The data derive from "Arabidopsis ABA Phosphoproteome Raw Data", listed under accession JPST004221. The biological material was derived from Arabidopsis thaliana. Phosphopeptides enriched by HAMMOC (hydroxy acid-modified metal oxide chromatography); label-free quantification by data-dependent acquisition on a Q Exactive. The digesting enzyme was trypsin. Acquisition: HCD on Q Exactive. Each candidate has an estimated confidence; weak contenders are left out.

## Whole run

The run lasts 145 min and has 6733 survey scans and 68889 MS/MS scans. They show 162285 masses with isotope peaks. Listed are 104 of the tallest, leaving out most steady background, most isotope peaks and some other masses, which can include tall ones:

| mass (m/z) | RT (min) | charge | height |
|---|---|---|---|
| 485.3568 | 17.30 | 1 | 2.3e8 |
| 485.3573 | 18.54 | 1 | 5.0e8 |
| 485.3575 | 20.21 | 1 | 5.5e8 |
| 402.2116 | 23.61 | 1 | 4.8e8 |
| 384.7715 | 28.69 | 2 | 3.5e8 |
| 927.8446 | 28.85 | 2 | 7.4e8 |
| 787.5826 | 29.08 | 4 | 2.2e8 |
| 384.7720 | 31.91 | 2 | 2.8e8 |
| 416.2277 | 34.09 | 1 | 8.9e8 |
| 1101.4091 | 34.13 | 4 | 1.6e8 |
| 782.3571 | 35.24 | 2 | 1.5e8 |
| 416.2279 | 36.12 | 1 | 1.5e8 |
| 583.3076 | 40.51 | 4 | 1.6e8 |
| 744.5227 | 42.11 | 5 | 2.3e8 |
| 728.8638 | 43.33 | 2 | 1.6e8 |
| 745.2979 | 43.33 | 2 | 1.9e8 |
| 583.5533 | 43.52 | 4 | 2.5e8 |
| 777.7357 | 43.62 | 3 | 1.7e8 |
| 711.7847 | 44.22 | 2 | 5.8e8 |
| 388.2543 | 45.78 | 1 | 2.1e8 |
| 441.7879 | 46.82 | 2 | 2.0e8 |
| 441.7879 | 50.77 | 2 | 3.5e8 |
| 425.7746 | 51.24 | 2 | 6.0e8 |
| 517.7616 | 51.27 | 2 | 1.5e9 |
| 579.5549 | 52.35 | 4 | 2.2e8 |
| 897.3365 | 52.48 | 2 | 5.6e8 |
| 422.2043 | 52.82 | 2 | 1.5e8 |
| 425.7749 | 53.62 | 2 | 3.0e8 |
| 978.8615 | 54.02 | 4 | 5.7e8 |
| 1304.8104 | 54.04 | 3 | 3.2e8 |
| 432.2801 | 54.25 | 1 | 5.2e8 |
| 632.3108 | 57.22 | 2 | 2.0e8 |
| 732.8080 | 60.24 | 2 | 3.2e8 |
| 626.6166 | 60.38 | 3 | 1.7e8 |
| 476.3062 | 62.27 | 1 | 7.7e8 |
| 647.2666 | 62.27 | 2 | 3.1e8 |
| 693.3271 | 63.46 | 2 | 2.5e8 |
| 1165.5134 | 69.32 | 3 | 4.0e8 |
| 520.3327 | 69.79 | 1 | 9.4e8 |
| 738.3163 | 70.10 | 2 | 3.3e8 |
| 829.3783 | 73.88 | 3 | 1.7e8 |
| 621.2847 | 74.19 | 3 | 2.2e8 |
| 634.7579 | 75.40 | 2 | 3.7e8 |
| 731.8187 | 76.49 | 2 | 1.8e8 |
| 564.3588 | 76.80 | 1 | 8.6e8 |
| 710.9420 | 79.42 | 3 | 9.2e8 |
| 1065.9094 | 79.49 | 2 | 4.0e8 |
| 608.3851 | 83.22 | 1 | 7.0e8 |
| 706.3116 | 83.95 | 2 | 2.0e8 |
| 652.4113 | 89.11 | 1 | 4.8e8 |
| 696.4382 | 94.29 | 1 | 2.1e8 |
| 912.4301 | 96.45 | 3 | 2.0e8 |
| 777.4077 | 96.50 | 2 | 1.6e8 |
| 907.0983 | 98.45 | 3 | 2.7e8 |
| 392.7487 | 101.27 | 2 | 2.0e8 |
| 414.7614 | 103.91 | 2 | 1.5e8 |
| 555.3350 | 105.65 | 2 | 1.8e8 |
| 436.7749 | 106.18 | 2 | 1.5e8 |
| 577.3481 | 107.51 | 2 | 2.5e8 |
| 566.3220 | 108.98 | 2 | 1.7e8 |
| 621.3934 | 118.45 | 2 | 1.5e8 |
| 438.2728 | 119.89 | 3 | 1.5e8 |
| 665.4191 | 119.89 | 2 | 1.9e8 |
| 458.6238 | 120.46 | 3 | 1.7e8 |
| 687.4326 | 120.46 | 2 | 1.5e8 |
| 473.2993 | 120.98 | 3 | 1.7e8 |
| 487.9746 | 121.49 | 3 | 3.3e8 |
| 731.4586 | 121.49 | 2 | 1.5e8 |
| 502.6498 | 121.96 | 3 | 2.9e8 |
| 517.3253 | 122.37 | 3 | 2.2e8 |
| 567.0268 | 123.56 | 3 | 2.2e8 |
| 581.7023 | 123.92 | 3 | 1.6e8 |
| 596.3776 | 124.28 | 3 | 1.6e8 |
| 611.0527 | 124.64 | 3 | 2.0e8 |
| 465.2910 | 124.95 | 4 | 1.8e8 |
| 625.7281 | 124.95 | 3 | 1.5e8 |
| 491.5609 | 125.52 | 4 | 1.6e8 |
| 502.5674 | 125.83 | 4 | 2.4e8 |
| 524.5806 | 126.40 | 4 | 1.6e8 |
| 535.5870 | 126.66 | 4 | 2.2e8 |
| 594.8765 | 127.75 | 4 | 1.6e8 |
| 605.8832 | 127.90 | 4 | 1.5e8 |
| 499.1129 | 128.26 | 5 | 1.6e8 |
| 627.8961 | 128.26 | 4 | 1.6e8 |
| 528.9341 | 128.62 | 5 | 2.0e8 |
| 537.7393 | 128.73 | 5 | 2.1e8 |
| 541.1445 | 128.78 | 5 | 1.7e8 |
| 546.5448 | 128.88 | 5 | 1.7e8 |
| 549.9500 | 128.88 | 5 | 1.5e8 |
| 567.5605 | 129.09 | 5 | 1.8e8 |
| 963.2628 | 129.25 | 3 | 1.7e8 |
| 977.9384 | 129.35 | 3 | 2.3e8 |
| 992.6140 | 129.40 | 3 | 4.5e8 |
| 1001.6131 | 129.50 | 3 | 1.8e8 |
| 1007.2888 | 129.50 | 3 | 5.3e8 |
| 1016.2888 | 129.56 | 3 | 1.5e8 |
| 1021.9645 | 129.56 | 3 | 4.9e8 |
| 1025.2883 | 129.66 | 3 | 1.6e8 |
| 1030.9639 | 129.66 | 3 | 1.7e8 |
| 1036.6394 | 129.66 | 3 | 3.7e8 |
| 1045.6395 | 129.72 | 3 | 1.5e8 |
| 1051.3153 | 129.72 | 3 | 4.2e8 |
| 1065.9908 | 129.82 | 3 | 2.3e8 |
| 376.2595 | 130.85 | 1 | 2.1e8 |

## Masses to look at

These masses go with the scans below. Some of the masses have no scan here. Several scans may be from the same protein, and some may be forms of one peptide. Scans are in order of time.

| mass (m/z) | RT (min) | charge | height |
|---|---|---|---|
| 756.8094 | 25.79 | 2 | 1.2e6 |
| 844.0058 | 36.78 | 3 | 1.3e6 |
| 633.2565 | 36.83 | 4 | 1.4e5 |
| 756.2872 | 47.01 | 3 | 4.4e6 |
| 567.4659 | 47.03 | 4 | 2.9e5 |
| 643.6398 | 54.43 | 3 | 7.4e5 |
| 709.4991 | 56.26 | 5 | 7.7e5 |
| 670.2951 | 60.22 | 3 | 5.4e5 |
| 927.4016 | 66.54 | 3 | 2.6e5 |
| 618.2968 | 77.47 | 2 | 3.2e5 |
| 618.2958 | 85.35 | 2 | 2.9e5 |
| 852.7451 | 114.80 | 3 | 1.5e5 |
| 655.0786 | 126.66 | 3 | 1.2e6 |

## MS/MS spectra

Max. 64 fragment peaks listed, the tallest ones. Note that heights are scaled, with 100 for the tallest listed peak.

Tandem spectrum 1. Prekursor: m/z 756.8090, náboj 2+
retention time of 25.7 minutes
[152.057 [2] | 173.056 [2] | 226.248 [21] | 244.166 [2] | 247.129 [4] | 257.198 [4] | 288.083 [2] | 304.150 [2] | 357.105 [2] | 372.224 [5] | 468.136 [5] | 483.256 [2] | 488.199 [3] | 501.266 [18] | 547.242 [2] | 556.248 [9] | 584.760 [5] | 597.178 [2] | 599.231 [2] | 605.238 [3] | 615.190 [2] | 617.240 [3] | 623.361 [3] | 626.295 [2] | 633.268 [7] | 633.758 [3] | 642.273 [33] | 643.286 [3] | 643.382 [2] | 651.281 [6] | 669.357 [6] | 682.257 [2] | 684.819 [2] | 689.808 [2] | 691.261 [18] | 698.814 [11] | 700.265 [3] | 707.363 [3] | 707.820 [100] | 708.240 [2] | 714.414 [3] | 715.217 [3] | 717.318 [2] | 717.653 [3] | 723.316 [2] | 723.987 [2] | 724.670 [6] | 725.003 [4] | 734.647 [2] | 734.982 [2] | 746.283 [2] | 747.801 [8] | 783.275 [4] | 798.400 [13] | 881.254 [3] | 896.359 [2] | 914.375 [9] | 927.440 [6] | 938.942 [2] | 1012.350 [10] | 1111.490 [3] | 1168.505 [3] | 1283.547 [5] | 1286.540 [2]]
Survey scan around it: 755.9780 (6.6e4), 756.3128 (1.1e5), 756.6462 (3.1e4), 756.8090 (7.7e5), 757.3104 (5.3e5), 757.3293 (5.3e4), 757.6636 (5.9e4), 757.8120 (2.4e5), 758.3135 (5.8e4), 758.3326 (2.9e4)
Fragment matches: no ion series assigned
Proposed peptide: not identified

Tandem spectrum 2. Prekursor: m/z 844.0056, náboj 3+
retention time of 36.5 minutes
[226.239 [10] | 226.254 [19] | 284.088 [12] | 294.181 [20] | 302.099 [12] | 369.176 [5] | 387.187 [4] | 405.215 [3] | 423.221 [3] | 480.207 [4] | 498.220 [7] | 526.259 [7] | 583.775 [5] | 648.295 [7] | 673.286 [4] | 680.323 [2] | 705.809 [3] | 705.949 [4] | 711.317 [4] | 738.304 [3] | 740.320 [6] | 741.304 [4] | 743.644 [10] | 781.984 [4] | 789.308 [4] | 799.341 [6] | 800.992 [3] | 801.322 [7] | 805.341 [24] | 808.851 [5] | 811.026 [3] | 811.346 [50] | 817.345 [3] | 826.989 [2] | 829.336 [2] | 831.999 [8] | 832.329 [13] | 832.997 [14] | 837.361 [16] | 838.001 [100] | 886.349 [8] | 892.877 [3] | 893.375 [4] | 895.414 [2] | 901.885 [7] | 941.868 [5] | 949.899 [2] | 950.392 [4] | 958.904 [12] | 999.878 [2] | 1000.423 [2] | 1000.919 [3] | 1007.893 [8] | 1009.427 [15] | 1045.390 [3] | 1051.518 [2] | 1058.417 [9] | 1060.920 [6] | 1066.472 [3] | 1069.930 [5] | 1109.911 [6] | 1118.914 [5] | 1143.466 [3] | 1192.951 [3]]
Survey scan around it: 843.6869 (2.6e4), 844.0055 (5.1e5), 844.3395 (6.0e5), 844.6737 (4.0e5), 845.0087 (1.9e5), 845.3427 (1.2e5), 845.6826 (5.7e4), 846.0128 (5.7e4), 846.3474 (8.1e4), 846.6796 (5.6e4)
Fragment matches:
  294.181 y2 +FK
  423.221 y3 +E
  680.323 y6 +GAE
  895.414 y8 +SQ
  1051.518 y9 +R
  526.259 y9(2+)
  583.775 y10(2+) +D
  648.295 y11(2+) +E
  705.809 y12(2+) +D
  789.308 y13(2+) +S(+79.97)
  886.349 y15(2+) +GH
  1007.893 y17(2+) +NE
  1058.417 y18(2+) +T
  743.644 y19(3+) +L
  781.984 y20(3+) +D
  800.992 y21(3+) +G
  302.099 b3 +EGD
  1118.914 b20(2+)
  405.215 y3-H2O
  740.320 y13-H3PO4(2+)
  808.851 y14-H3PO4(2+)
  837.361 y15-H3PO4(2+)
  901.885 y16-H3PO4(2+)
  941.868 y16-H2O(2+)
  958.904 y17-H3PO4(2+)
  1009.427 y18-H3PO4(2+)
  284.088 b3-H2O
  498.220 b5-H2O
  741.304 b7-H2O
  1045.390 b19-H2O(2+)
  1069.930 b20-H3PO4(2+)
  1109.911 b20-H2O(2+)
  1143.466 b21-H3PO4(2+)
  811.346 p-H3PO4(3+)
  838.001 p-H2O(3+)
  387.187 int. GDLT
  801.322 y21(3+) M+1
Proposed peptide: EGDLTNEGHS(+79.97)DEDRSQGAEEFK (0.99)

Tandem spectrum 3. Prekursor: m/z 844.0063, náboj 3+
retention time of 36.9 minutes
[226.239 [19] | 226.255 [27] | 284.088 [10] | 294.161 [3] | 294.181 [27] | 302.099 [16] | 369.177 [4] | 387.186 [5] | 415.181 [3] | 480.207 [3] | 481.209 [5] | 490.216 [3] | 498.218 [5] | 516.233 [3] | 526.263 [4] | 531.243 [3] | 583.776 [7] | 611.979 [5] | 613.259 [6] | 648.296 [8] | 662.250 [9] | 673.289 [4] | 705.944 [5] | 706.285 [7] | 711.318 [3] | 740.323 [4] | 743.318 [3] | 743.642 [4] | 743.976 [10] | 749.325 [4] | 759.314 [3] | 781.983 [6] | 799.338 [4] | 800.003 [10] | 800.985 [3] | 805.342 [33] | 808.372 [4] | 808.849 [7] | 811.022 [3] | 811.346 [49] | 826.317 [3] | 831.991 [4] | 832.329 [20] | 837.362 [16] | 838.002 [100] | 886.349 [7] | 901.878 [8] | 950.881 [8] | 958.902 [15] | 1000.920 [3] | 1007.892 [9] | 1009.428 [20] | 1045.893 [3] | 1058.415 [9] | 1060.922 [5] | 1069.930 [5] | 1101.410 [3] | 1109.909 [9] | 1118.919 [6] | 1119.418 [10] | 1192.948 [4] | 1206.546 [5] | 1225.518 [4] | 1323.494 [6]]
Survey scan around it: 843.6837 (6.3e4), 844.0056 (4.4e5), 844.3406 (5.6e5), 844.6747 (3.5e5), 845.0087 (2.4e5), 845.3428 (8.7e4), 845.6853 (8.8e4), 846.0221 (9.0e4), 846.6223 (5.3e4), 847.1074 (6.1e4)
The same precursor as scan 2 and at about the same time. The peaks in common include scan 2's y10(2+), y11(2+), y15(2+), y17(2+), y18(2+), y19(3+), y20(3+) and y21(3+).
Fragment matches:
  294.181 y2 +FK
  526.263 y9(2+)
  583.776 y10(2+) +D
  648.296 y11(2+) +E
  886.349 y15(2+)
  1007.892 y17(2+) +NE
  1058.415 y18(2+) +T
  743.642 y19(3+) +L
  781.983 y20(3+) +D
  800.985 y21(3+) +G
  302.099 b3 +EGD
  415.181 b4 +L
  516.233 b5 +T
  759.314 b7 +NE
  1118.919 b20(2+)
  740.323 y13-H3PO4(2+)
  808.849 y14-H3PO4(2+)
  837.362 y15-H3PO4(2+)
  901.878 y16-H3PO4(2+)
  958.902 y17-H3PO4(2+)
  1009.428 y18-H3PO4(2+)
  284.088 b3-H2O
  498.218 b5-H2O
  1069.930 b20-H3PO4(2+)
  1109.909 b20-H2O(2+)
  387.186 a4
  811.346 p-H3PO4(3+)
  838.002 p-H2O(3+)
  743.976 y19(3+) M+1
  1119.418 b20(2+) M+1
Proposed peptide: EGDLTNEGHS(+79.97)DEDRSQGAEEFK (0.98)

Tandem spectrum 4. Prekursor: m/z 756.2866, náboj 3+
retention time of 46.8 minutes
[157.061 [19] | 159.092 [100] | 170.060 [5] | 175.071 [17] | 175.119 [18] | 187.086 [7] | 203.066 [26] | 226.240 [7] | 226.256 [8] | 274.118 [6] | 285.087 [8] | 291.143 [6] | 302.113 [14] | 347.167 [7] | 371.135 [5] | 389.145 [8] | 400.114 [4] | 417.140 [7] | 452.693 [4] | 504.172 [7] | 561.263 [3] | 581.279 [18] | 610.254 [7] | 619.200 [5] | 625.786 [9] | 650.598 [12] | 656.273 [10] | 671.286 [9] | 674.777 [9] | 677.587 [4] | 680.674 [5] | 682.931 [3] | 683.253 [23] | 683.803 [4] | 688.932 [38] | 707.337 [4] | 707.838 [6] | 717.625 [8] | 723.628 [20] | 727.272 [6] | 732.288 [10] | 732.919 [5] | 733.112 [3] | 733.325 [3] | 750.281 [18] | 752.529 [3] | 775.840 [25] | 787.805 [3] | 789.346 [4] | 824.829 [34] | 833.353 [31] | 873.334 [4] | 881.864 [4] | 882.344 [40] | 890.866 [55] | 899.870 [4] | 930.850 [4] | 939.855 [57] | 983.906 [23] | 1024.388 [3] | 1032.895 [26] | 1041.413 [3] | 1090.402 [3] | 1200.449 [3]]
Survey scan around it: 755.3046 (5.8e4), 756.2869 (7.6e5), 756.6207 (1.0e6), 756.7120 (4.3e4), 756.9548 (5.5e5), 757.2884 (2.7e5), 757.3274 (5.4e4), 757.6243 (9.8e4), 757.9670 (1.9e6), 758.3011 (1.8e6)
Fragment matches:
  175.119 y1 +R
  347.167 y3 +GD
  581.279 y5 +PH
  291.143 y5(2+)
  452.693 y7(2+) +RS(+79.97)
  610.254 y9(2+) +WE
  674.777 y10(2+) +E
  732.288 y11(2+) +D
  824.829 y13(2+) +GQ
  882.344 y14(2+) +D
  939.855 y15(2+) +D
  1032.895 y16(2+) +W
  688.932 y16(3+)
  1090.402 y17(2+) +D
  727.272 y17(3+)
  203.066 b2 +SD
  389.145 b3 +W
  504.172 b4 +D
  619.200 b5 +D
  561.263 y9-H3PO4(2+)
  625.786 y10-H3PO4(2+)
  787.805 y12-NH3(2+)
  775.840 y13-H3PO4(2+)
  833.353 y14-H3PO4(2+)
  873.334 y14-H2O(2+)
  890.866 y15-H3PO4(2+)
  930.850 y15-H2O(2+)
  983.906 y16-H3PO4(2+)
  1024.388 y16-NH3(2+)
  1041.413 y17-H3PO4(2+)
  371.135 b3-H2O
  175.071 a2
  723.628 p-H3PO4(3+)
  750.281 p-H2O(3+)
  274.118 int. DW-CO
  302.113 int. DW
  417.140 int. DWD
  159.092 imm W
Proposed peptide: SDWDDGQDEWERS(+79.97)PHGDR (0.99)

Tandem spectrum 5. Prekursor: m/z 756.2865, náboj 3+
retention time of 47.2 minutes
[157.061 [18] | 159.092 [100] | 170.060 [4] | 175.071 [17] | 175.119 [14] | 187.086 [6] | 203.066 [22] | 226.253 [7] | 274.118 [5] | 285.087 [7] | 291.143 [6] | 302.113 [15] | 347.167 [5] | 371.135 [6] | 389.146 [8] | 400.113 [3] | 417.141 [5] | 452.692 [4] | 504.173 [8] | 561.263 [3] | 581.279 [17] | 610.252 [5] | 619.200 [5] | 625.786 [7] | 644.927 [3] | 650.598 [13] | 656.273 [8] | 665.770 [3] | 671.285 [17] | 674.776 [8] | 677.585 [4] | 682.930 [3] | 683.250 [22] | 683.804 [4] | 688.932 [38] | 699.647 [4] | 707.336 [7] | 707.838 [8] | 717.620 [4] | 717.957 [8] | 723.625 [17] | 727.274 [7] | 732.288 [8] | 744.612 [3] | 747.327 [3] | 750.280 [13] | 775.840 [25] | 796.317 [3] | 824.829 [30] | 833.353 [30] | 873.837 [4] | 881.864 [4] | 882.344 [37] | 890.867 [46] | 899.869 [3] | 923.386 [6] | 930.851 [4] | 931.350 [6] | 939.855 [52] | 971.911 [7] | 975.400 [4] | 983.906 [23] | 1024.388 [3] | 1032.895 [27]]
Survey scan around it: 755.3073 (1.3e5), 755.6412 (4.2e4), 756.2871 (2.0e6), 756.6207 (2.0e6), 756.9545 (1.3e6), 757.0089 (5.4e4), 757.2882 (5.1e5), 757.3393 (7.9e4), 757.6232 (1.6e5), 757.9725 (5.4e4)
Same precursor as scan 4 and at about the same time. Shared peaks include that scan's y10(2+), y11(2+), y13(2+), y14(2+), y15(2+), y16(2+), y16(3+) and y17(3+).
Fragment matches:
  175.119 y1 +R
  347.167 y3 +GD
  581.279 y5 +PH
  291.143 y5(2+)
  452.692 y7(2+) +RS(+79.97)
  610.252 y9(2+) +WE
  674.776 y10(2+) +E
  732.288 y11(2+) +D
  796.317 y12(2+) +Q
  824.829 y13(2+) +G
  882.344 y14(2+) +D
  939.855 y15(2+) +D
  1032.895 y16(2+) +W
  688.932 y16(3+)
  727.274 y17(3+) +D
  203.066 b2 +SD
  389.146 b3 +W
  504.173 b4 +D
  619.200 b5 +D
  561.263 y9-H3PO4(2+)
  625.786 y10-H3PO4(2+)
  665.770 y10-H2O(2+)
  747.327 y12-H3PO4(2+)
  775.840 y13-H3PO4(2+)
  833.353 y14-H3PO4(2+)
  873.837 y14-NH3(2+)
  890.867 y15-H3PO4(2+)
  930.851 y15-H2O(2+)
  931.350 y15-NH3(2+)
  983.906 y16-H3PO4(2+)
  1024.388 y16-NH3(2+)
  371.135 b3-H2O
  175.071 a2
  723.625 p-H3PO4(3+)
  750.280 p-H2O(3+)
  274.118 int. DW-CO
  302.113 int. DW
  417.141 int. DWD
  159.092 imm W
Proposed peptide: SDWDDGQDEWERS(+79.97)PHGDR (0.99)

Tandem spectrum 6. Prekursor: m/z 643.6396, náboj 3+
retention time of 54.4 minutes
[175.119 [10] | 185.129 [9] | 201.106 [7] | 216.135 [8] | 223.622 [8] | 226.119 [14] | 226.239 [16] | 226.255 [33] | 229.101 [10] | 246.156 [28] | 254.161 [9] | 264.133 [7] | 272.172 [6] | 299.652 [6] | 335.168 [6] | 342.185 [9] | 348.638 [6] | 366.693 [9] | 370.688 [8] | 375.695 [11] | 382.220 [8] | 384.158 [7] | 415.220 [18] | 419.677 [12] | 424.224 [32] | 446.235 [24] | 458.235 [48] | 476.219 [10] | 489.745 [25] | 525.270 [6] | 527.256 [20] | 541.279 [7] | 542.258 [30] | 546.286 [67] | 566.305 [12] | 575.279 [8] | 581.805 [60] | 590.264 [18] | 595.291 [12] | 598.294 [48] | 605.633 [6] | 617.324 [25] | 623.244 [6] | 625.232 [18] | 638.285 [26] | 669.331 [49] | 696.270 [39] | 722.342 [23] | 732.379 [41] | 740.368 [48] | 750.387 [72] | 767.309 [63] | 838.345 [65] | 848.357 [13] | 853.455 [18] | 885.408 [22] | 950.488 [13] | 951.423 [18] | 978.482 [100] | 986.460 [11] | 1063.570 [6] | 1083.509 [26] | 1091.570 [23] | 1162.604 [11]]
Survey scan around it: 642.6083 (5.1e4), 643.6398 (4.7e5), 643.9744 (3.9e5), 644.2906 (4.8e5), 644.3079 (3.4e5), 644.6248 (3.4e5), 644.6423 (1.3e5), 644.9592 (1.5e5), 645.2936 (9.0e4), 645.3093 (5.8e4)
Fragment matches:
  175.119 y1 +R
  246.156 y2 +A
  458.235 y4 +PD
  625.232 y5 +S(+79.97)
  696.270 y6 +A
  348.638 y6(2+)
  767.309 y7 +A
  384.158 y7(2+)
  838.345 y8 +A
  419.677 y8(2+)
  951.423 y9 +L
  476.219 y9(2+)
  590.264 y11(2+) +PM
  254.161 b2 +RP
  382.220 b3 +Q
  566.305 b5 +PS
  750.387 b7 +PS
  375.695 b7(2+)
  424.224 b8(2+) +P
  978.482 b9 +M
  489.745 b9(2+)
  1091.570 b10 +L
  546.286 b10(2+)
  1162.604 b11 +A
  581.805 b11(2+)
  617.324 b12(2+) +A
  527.256 y5-H3PO4
  264.133 y5-H3PO4(2+)
  598.294 y6-H3PO4
  299.652 y6-H3PO4(2+)
  669.331 y7-H3PO4
  335.168 y7-H3PO4(2+)
  740.368 y8-H3PO4
  370.688 y8-H3PO4(2+)
  853.455 y9-H3PO4
  541.279 y11-H3PO4(2+)
  732.379 b7-H2O
  366.693 b7-H2O(2+)
  415.220 b8-H2O(2+)
  950.488 a9
  1063.570 a10
  185.129 int. LA
  201.106 int. PM-CO
  226.119 int. PQ
  229.101 int. PM
  342.185 int. PML
Proposed peptide: RPQPSPSPMLAAAS(+79.97)PDAR (0.99)

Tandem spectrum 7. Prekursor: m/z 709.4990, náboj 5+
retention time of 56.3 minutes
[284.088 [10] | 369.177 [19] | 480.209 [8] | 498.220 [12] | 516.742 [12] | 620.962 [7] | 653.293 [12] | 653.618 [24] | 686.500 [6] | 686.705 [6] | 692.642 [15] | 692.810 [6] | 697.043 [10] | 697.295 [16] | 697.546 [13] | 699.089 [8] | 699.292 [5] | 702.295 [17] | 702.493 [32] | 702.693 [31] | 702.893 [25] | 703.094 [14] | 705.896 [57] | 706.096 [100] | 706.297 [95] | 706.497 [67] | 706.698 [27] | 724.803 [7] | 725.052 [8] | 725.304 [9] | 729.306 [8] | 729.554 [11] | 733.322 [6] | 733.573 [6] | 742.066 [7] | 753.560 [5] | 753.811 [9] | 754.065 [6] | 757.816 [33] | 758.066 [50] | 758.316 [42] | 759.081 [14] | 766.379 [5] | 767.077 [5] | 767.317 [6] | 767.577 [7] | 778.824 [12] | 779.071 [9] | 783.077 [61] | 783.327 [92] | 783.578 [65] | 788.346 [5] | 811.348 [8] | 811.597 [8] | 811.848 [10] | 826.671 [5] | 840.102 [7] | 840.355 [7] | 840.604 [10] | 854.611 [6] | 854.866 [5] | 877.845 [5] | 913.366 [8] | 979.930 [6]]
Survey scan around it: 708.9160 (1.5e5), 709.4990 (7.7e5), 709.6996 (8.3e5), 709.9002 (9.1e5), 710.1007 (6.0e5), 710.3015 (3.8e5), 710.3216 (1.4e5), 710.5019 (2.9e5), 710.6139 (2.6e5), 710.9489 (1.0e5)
Fragment matches:
  653.293 y5
  766.379 y6 +I
  516.742 y8(2+) +HE
  284.088 b3-H2O
  498.220 b5-H2O
  705.896 p-H2O(5+)
  706.096 p-NH3(5+)
  706.297 p-NH3(5+) M+1
  706.497 p-NH3(5+) M+2
  706.698 p-NH3(5+) M+3
Proposed peptide: EGDLTNEGHS(+79.97)DEDRSQGAEEFKHEITETM(+15.99)R (0.25) / EGDLTNEGHSDEDRS(+79.97)QGAEEFKHEITETM(+15.99)R (0.15) / EGDLT(+79.97)NEGHSDEDRSQGAEEFKHEITETM(+15.99)R (0.15) / other (0.45)

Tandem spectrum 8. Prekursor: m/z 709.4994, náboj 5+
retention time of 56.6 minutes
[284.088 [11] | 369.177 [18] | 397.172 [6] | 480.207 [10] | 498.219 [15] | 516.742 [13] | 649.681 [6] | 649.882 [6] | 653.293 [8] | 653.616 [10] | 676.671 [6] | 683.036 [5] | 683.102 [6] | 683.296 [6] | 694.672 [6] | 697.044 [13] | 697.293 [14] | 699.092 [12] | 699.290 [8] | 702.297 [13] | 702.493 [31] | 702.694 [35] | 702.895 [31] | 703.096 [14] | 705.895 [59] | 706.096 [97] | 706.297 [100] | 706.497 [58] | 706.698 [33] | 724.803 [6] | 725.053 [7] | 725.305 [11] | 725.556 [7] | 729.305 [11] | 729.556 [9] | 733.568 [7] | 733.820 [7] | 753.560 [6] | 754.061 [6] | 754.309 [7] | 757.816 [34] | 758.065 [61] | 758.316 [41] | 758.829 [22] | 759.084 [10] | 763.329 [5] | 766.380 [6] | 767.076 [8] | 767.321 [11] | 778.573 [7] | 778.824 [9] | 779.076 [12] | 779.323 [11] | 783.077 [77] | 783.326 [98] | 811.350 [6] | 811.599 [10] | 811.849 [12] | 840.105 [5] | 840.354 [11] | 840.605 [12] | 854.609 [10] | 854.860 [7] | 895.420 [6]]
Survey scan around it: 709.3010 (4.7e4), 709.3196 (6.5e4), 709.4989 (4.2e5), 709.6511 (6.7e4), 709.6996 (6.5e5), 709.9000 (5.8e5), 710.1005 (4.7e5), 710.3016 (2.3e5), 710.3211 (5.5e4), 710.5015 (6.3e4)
Fragment matches:
  653.293 y5
  766.380 y6 +I
  895.420 y7 +E
  516.742 y8(2+) +H
  284.088 b3-H2O
  397.172 b4-H2O
  498.219 b5-H2O
  705.895 p-H2O(5+)
  706.096 p-NH3(5+)
  706.297 p-NH3(5+) M+1
  706.497 p-NH3(5+) M+2
  706.698 p-NH3(5+) M+3
Proposed peptide: EGDLTNEGHS(+79.97)DEDRSQGAEEFKHEITETM(+15.99)R (0.30) / EGDLTNEGHSDEDRS(+79.97)QGAEEFKHEITETM(+15.99)R (0.20) / EGDLT(+79.97)NEGHSDEDRSQGAEEFKHEITETM(+15.99)R (0.10) / other (0.40)

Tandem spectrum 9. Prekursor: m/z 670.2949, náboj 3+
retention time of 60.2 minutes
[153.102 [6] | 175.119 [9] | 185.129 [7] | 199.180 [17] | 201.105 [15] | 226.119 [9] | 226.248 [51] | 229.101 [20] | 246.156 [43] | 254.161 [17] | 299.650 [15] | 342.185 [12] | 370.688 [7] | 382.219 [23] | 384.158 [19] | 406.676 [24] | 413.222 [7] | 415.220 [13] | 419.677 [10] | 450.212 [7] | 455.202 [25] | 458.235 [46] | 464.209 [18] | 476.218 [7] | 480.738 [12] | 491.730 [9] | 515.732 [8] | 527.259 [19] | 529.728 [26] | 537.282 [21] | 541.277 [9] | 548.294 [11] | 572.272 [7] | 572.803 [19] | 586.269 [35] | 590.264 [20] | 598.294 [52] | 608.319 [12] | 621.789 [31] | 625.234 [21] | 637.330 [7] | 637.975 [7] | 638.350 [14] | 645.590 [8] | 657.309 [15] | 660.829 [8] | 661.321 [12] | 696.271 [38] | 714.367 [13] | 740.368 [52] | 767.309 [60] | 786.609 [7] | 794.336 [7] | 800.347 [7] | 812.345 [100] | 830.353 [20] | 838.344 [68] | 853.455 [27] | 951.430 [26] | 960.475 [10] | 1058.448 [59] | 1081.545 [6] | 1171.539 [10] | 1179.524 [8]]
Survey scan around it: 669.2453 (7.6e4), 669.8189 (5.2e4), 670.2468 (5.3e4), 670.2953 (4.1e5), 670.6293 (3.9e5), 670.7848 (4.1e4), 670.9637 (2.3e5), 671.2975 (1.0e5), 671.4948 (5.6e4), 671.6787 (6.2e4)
Compared with scan 6, the neutral mass is about 79.97 Da heavier. Recurring here: that scan's y6, y7, y7(2+), y8, y8(2+), y9, y9(2+) and y11(2+). Shifted by that mass, divided by the ion's charge: scan 6's b7 to 830.353, b8(2+) to 464.209, b9 to 1058.448, b9(2+) to 529.728, b10 to 1171.539.
Fragment matches:
  175.119 y1 +R
  246.156 y2 +A
  458.235 y4 +PD
  625.234 y5 +S(+79.97)
  696.271 y6 +A
  767.309 y7 +A
  384.158 y7(2+)
  838.344 y8 +A
  419.677 y8(2+)
  951.430 y9 +L
  476.218 y9(2+)
  1179.524 y11 +PM
  590.264 y11(2+)
  254.161 b2 +RP
  382.219 b3 +Q
  830.353 b7
  464.209 b8(2+) +P
  1058.448 b9 +M
  529.728 b9(2+)
  1171.539 b10 +L
  586.269 b10(2+)
  621.789 b11(2+) +A
  657.309 b12(2+) +A
  527.259 y5-H3PO4
  598.294 y6-H3PO4
  299.650 y6-H3PO4(2+)
  740.368 y8-H3PO4
  370.688 y8-H3PO4(2+)
  853.455 y9-H3PO4
  1081.545 y11-H3PO4
  541.277 y11-H3PO4(2+)
  548.294 b5-H3PO4
  812.345 b7-H2O
  406.676 b7-H2O(2+)
  415.220 b8-H3PO4(2+)
  455.202 b8-H2O(2+)
  960.475 b9-H3PO4
  480.738 b9-H3PO4(2+)
  537.282 b10-H3PO4(2+)
  572.803 b11-H3PO4(2+)
  608.319 b12-H3PO4(2+)
  185.129 int. LA
  201.105 int. PM-CO
  226.119 int. PQ
  229.101 int. PM
  342.185 int. PML
  413.222 int. PMLA
Proposed peptide: RPQPS(+79.97)PSPMLAAAS(+79.97)PDAR (0.95)

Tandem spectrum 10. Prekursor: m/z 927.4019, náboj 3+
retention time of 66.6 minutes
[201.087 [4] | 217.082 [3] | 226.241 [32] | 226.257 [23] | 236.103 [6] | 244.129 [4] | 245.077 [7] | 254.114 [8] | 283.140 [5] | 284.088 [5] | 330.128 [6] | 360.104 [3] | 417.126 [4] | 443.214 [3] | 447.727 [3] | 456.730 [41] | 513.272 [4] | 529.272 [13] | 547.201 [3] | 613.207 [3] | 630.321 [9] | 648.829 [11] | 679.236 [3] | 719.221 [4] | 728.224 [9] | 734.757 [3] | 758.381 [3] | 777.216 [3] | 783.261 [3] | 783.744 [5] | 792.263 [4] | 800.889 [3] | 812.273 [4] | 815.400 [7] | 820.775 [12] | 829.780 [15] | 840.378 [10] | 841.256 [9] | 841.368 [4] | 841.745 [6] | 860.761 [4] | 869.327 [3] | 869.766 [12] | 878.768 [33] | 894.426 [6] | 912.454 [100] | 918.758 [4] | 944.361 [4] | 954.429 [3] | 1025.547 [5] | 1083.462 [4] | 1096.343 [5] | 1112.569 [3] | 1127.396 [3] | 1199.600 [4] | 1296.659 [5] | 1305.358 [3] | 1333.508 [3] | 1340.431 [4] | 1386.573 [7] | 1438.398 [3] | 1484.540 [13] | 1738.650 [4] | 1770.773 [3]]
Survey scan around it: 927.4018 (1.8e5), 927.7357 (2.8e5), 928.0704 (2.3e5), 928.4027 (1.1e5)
Fragment matches:
  529.272 y4
  630.321 y5 +T
  758.381 y6 +Q
  815.400 y7 +G
  912.454 y8 +P
  456.730 y8(2+)
  513.272 y9(2+) +L
  1112.569 y10 +S
  1199.600 y11 +S
  1296.659 y12 +P
  648.829 y12(2+)
  201.087 b2 +AE
  330.128 b3 +E
  443.214 b4 +I
  1484.540 b14
  447.727 y8-H2O(2+)
  840.378 b9-H3PO4
  1083.462 b11-H3PO4
  1386.573 b14-H3PO4
  1770.773 b18-H3PO4
  217.082 int. ES
  283.140 int. PGQ
Proposed peptide: AEEIGS(+79.97)DGVNESTDPSSLPGQTPQER (0.95)

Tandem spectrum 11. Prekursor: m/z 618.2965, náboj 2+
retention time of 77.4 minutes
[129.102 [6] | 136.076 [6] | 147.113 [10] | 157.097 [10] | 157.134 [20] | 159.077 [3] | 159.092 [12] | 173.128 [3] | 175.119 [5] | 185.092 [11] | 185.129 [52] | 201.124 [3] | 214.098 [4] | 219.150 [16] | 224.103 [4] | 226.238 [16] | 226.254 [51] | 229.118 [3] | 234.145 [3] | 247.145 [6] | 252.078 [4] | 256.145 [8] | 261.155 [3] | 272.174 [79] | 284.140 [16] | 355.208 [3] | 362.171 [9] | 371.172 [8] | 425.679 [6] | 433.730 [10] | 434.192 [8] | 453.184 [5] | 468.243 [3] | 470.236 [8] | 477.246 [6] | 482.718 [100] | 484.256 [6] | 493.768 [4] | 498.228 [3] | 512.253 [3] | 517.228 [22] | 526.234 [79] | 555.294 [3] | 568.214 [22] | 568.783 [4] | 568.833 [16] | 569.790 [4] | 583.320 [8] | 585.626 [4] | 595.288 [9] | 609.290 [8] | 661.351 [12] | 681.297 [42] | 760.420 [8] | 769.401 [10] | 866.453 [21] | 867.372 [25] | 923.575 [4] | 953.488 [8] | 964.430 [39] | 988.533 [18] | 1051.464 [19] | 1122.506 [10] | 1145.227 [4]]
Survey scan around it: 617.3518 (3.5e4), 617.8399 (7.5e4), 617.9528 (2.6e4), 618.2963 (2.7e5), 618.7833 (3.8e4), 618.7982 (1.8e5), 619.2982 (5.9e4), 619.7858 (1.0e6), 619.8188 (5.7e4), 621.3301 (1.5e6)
Fragment matches:
  175.119 y1 +R
  272.174 y2 +P
  453.184 y3 +T(+79.97)
  568.214 y4 +D
  681.297 y5 +L
  867.372 y6 +W
  434.192 y6(2+)
  482.718 y7(2+) +P
  1051.464 y8 +S
  526.234 y8(2+)
  1122.506 y9 +A
  185.129 b2 +LA
  555.294 b5 +SPW
  355.208 y3-H3PO4
  470.236 y4-H3PO4
  583.320 y5-H3PO4
  769.401 y6-H3PO4
  425.679 y6-NH3(2+)
  433.730 y7-H3PO4(2+)
  953.488 y8-H3PO4
  477.246 y8-H3PO4(2+)
  517.228 y8-H2O(2+)
  157.134 a2
  609.290 p-H2O(2+)
  157.097 int. SP-CO
  159.077 int. AS
  185.092 int. SP
  201.124 int. LD-CO
  229.118 int. LD
  256.145 int. PW-CO
  284.140 int. PW
  371.172 int. SPW
  484.256 int. SPWL
  512.253 int. PWLD
  159.092 imm W
Proposed peptide: LASPWLDT(+79.97)PR (0.99)

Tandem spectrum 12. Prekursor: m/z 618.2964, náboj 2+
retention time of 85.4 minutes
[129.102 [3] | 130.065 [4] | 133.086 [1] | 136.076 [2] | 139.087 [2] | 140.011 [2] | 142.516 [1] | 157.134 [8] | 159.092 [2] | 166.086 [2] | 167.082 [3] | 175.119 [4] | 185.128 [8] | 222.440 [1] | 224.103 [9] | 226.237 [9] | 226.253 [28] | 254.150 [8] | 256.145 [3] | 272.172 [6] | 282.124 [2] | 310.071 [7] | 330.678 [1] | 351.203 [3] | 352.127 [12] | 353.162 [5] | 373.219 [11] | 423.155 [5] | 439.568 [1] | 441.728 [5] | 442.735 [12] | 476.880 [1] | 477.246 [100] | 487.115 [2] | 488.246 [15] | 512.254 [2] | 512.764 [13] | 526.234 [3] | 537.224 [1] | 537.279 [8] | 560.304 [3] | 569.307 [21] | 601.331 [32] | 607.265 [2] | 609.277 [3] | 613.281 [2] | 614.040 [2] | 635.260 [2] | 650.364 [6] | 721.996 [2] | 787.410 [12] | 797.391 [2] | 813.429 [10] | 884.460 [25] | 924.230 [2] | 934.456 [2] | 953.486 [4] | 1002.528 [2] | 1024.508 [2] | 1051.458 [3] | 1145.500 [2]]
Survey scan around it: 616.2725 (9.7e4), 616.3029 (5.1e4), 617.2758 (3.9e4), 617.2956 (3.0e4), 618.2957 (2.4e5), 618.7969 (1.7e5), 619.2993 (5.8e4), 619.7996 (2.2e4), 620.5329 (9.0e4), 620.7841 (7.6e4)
The same precursor as scan 11, but 8 min later. A modification may sit on another residue here, which would move the fragments between the two sites. Recurring here: that scan's b2, y1, y2, y8 and y8(2+).
Fragment matches:
  175.119 y1 +R
  272.172 y2 +P
  373.219 y3 +T
  488.246 y4 +D
  601.331 y5 +L
  787.410 y6 +W
  884.460 y7 +P
  442.735 y7(2+)
  1051.458 y8 +S(+79.97)
  526.234 y8(2+)
  185.128 b2 +LA
  352.127 b3 +S(+79.97)
  635.260 b5 +PW
  953.486 y8-H3PO4
  477.246 y8-H3PO4(2+)
  512.764 y9-H3PO4(2+)
  254.150 b3-H3PO4
  351.203 b4-H3PO4
  537.279 b5-H3PO4
  650.364 b6-H3PO4
  157.134 a2
  607.265 a5
  569.307 p-H3PO4(2+)
  512.254 int. PWLD
  159.092 imm W
Proposed peptide: LAS(+79.97)PWLDTPR (0.99)

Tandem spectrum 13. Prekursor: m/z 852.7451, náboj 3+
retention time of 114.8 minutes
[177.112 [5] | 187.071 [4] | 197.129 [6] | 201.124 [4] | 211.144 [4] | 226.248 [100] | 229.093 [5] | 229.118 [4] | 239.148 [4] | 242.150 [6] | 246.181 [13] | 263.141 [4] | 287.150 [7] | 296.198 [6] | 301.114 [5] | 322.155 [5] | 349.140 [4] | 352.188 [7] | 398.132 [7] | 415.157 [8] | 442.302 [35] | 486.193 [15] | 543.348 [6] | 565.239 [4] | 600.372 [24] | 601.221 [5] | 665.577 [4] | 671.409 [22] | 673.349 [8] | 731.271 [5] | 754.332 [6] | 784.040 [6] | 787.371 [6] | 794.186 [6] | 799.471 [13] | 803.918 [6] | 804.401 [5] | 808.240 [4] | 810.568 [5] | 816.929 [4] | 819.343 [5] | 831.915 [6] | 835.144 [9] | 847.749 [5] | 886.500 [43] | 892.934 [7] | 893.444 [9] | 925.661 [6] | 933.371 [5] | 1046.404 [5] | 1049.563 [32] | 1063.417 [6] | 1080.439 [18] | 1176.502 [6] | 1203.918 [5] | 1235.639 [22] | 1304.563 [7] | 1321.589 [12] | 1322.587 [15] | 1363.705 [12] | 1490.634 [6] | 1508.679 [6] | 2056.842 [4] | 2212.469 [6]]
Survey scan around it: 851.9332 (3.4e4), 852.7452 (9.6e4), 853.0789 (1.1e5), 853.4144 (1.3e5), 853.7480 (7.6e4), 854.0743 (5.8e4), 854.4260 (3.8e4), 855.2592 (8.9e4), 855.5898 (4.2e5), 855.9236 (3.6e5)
Fragment matches:
  246.181 y2 +VK
  442.302 y4 +PV
  543.348 y5 +T
  600.372 y6 +G
  671.409 y7 +A
  799.471 y8 +Q
  886.500 y9 +S
  1049.563 y10 +Y
  1235.639 y11 +W
  1363.705 y12 +Q
  187.071 b2 +DA
  301.114 b3 +N
  415.157 b4 +N
  486.193 b5 +A
  601.221 b6 +D
  933.371 b9 +FAN
  1080.439 b10 +F
  1321.589 b12 +LQ
  673.349 y12-H2O(2+)
  803.918 y14-NH3(2+)
  398.132 b4-NH3
  1063.417 b10-NH3
  1176.502 b11-NH3
  1304.563 b12-NH3
  1490.634 b13-NH3
  197.129 int. PV
  229.093 int. NN
  242.150 int. LQ
  296.198 int. PVV
  565.239 int. QWYS
  1322.587 b12 M+1
Proposed peptide: DANNADFANFLQWYSQAGTPVVK (0.99)

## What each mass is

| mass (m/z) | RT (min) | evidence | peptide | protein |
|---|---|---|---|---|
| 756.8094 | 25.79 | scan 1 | unknown | - |
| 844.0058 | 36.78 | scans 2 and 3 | EGDLTNEGHS(+79.97)DEDRSQGAEEFK | CUV |
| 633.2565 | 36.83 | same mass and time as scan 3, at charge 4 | EGDLTNEGHS(+79.97)DEDRSQGAEEFK | CUV |
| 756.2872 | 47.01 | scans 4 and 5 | SDWDDGQDEWERS(+79.97)PHGDR | CUV |
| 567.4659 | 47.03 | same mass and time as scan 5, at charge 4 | SDWDDGQDEWERS(+79.97)PHGDR | CUV |
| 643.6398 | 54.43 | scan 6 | RPQPSPSPMLAAAS(+79.97)PDAR | CUV |
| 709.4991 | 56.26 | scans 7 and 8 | EGDLTNEGHS(+79.97)DEDRSQGAEEFKHEITETM(+15.99)R (only a guess) | CUV, if the peptide is right |
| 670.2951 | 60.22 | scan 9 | RPQPS(+79.97)PSPMLAAAS(+79.97)PDAR | CUV |
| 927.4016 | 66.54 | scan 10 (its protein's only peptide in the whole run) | AEEIGS(+79.97)DGVNESTDPSSLPGQTPQER | GRV2 (rests on one peptide) |
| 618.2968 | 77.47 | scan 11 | LASPWLDT(+79.97)PR | CUV |
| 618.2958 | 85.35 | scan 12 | LAS(+79.97)PWLDTPR | CUV |
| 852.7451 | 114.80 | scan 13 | DANNADFANFLQWYSQAGTPVVK | MPA1 |
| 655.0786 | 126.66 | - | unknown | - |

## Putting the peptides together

- Scans 2, 3, 4, 5, 6, 9, 11 and 12: 4 peptides of Pre-mRNA-splicing factor ATP-dependent RNA helicase DEAH7 (CUV, F4K2E9). These scans cover residues 202-219, 226-253 and 298-319 of its 1255 residues. Scans 7 and 8 may belong here too.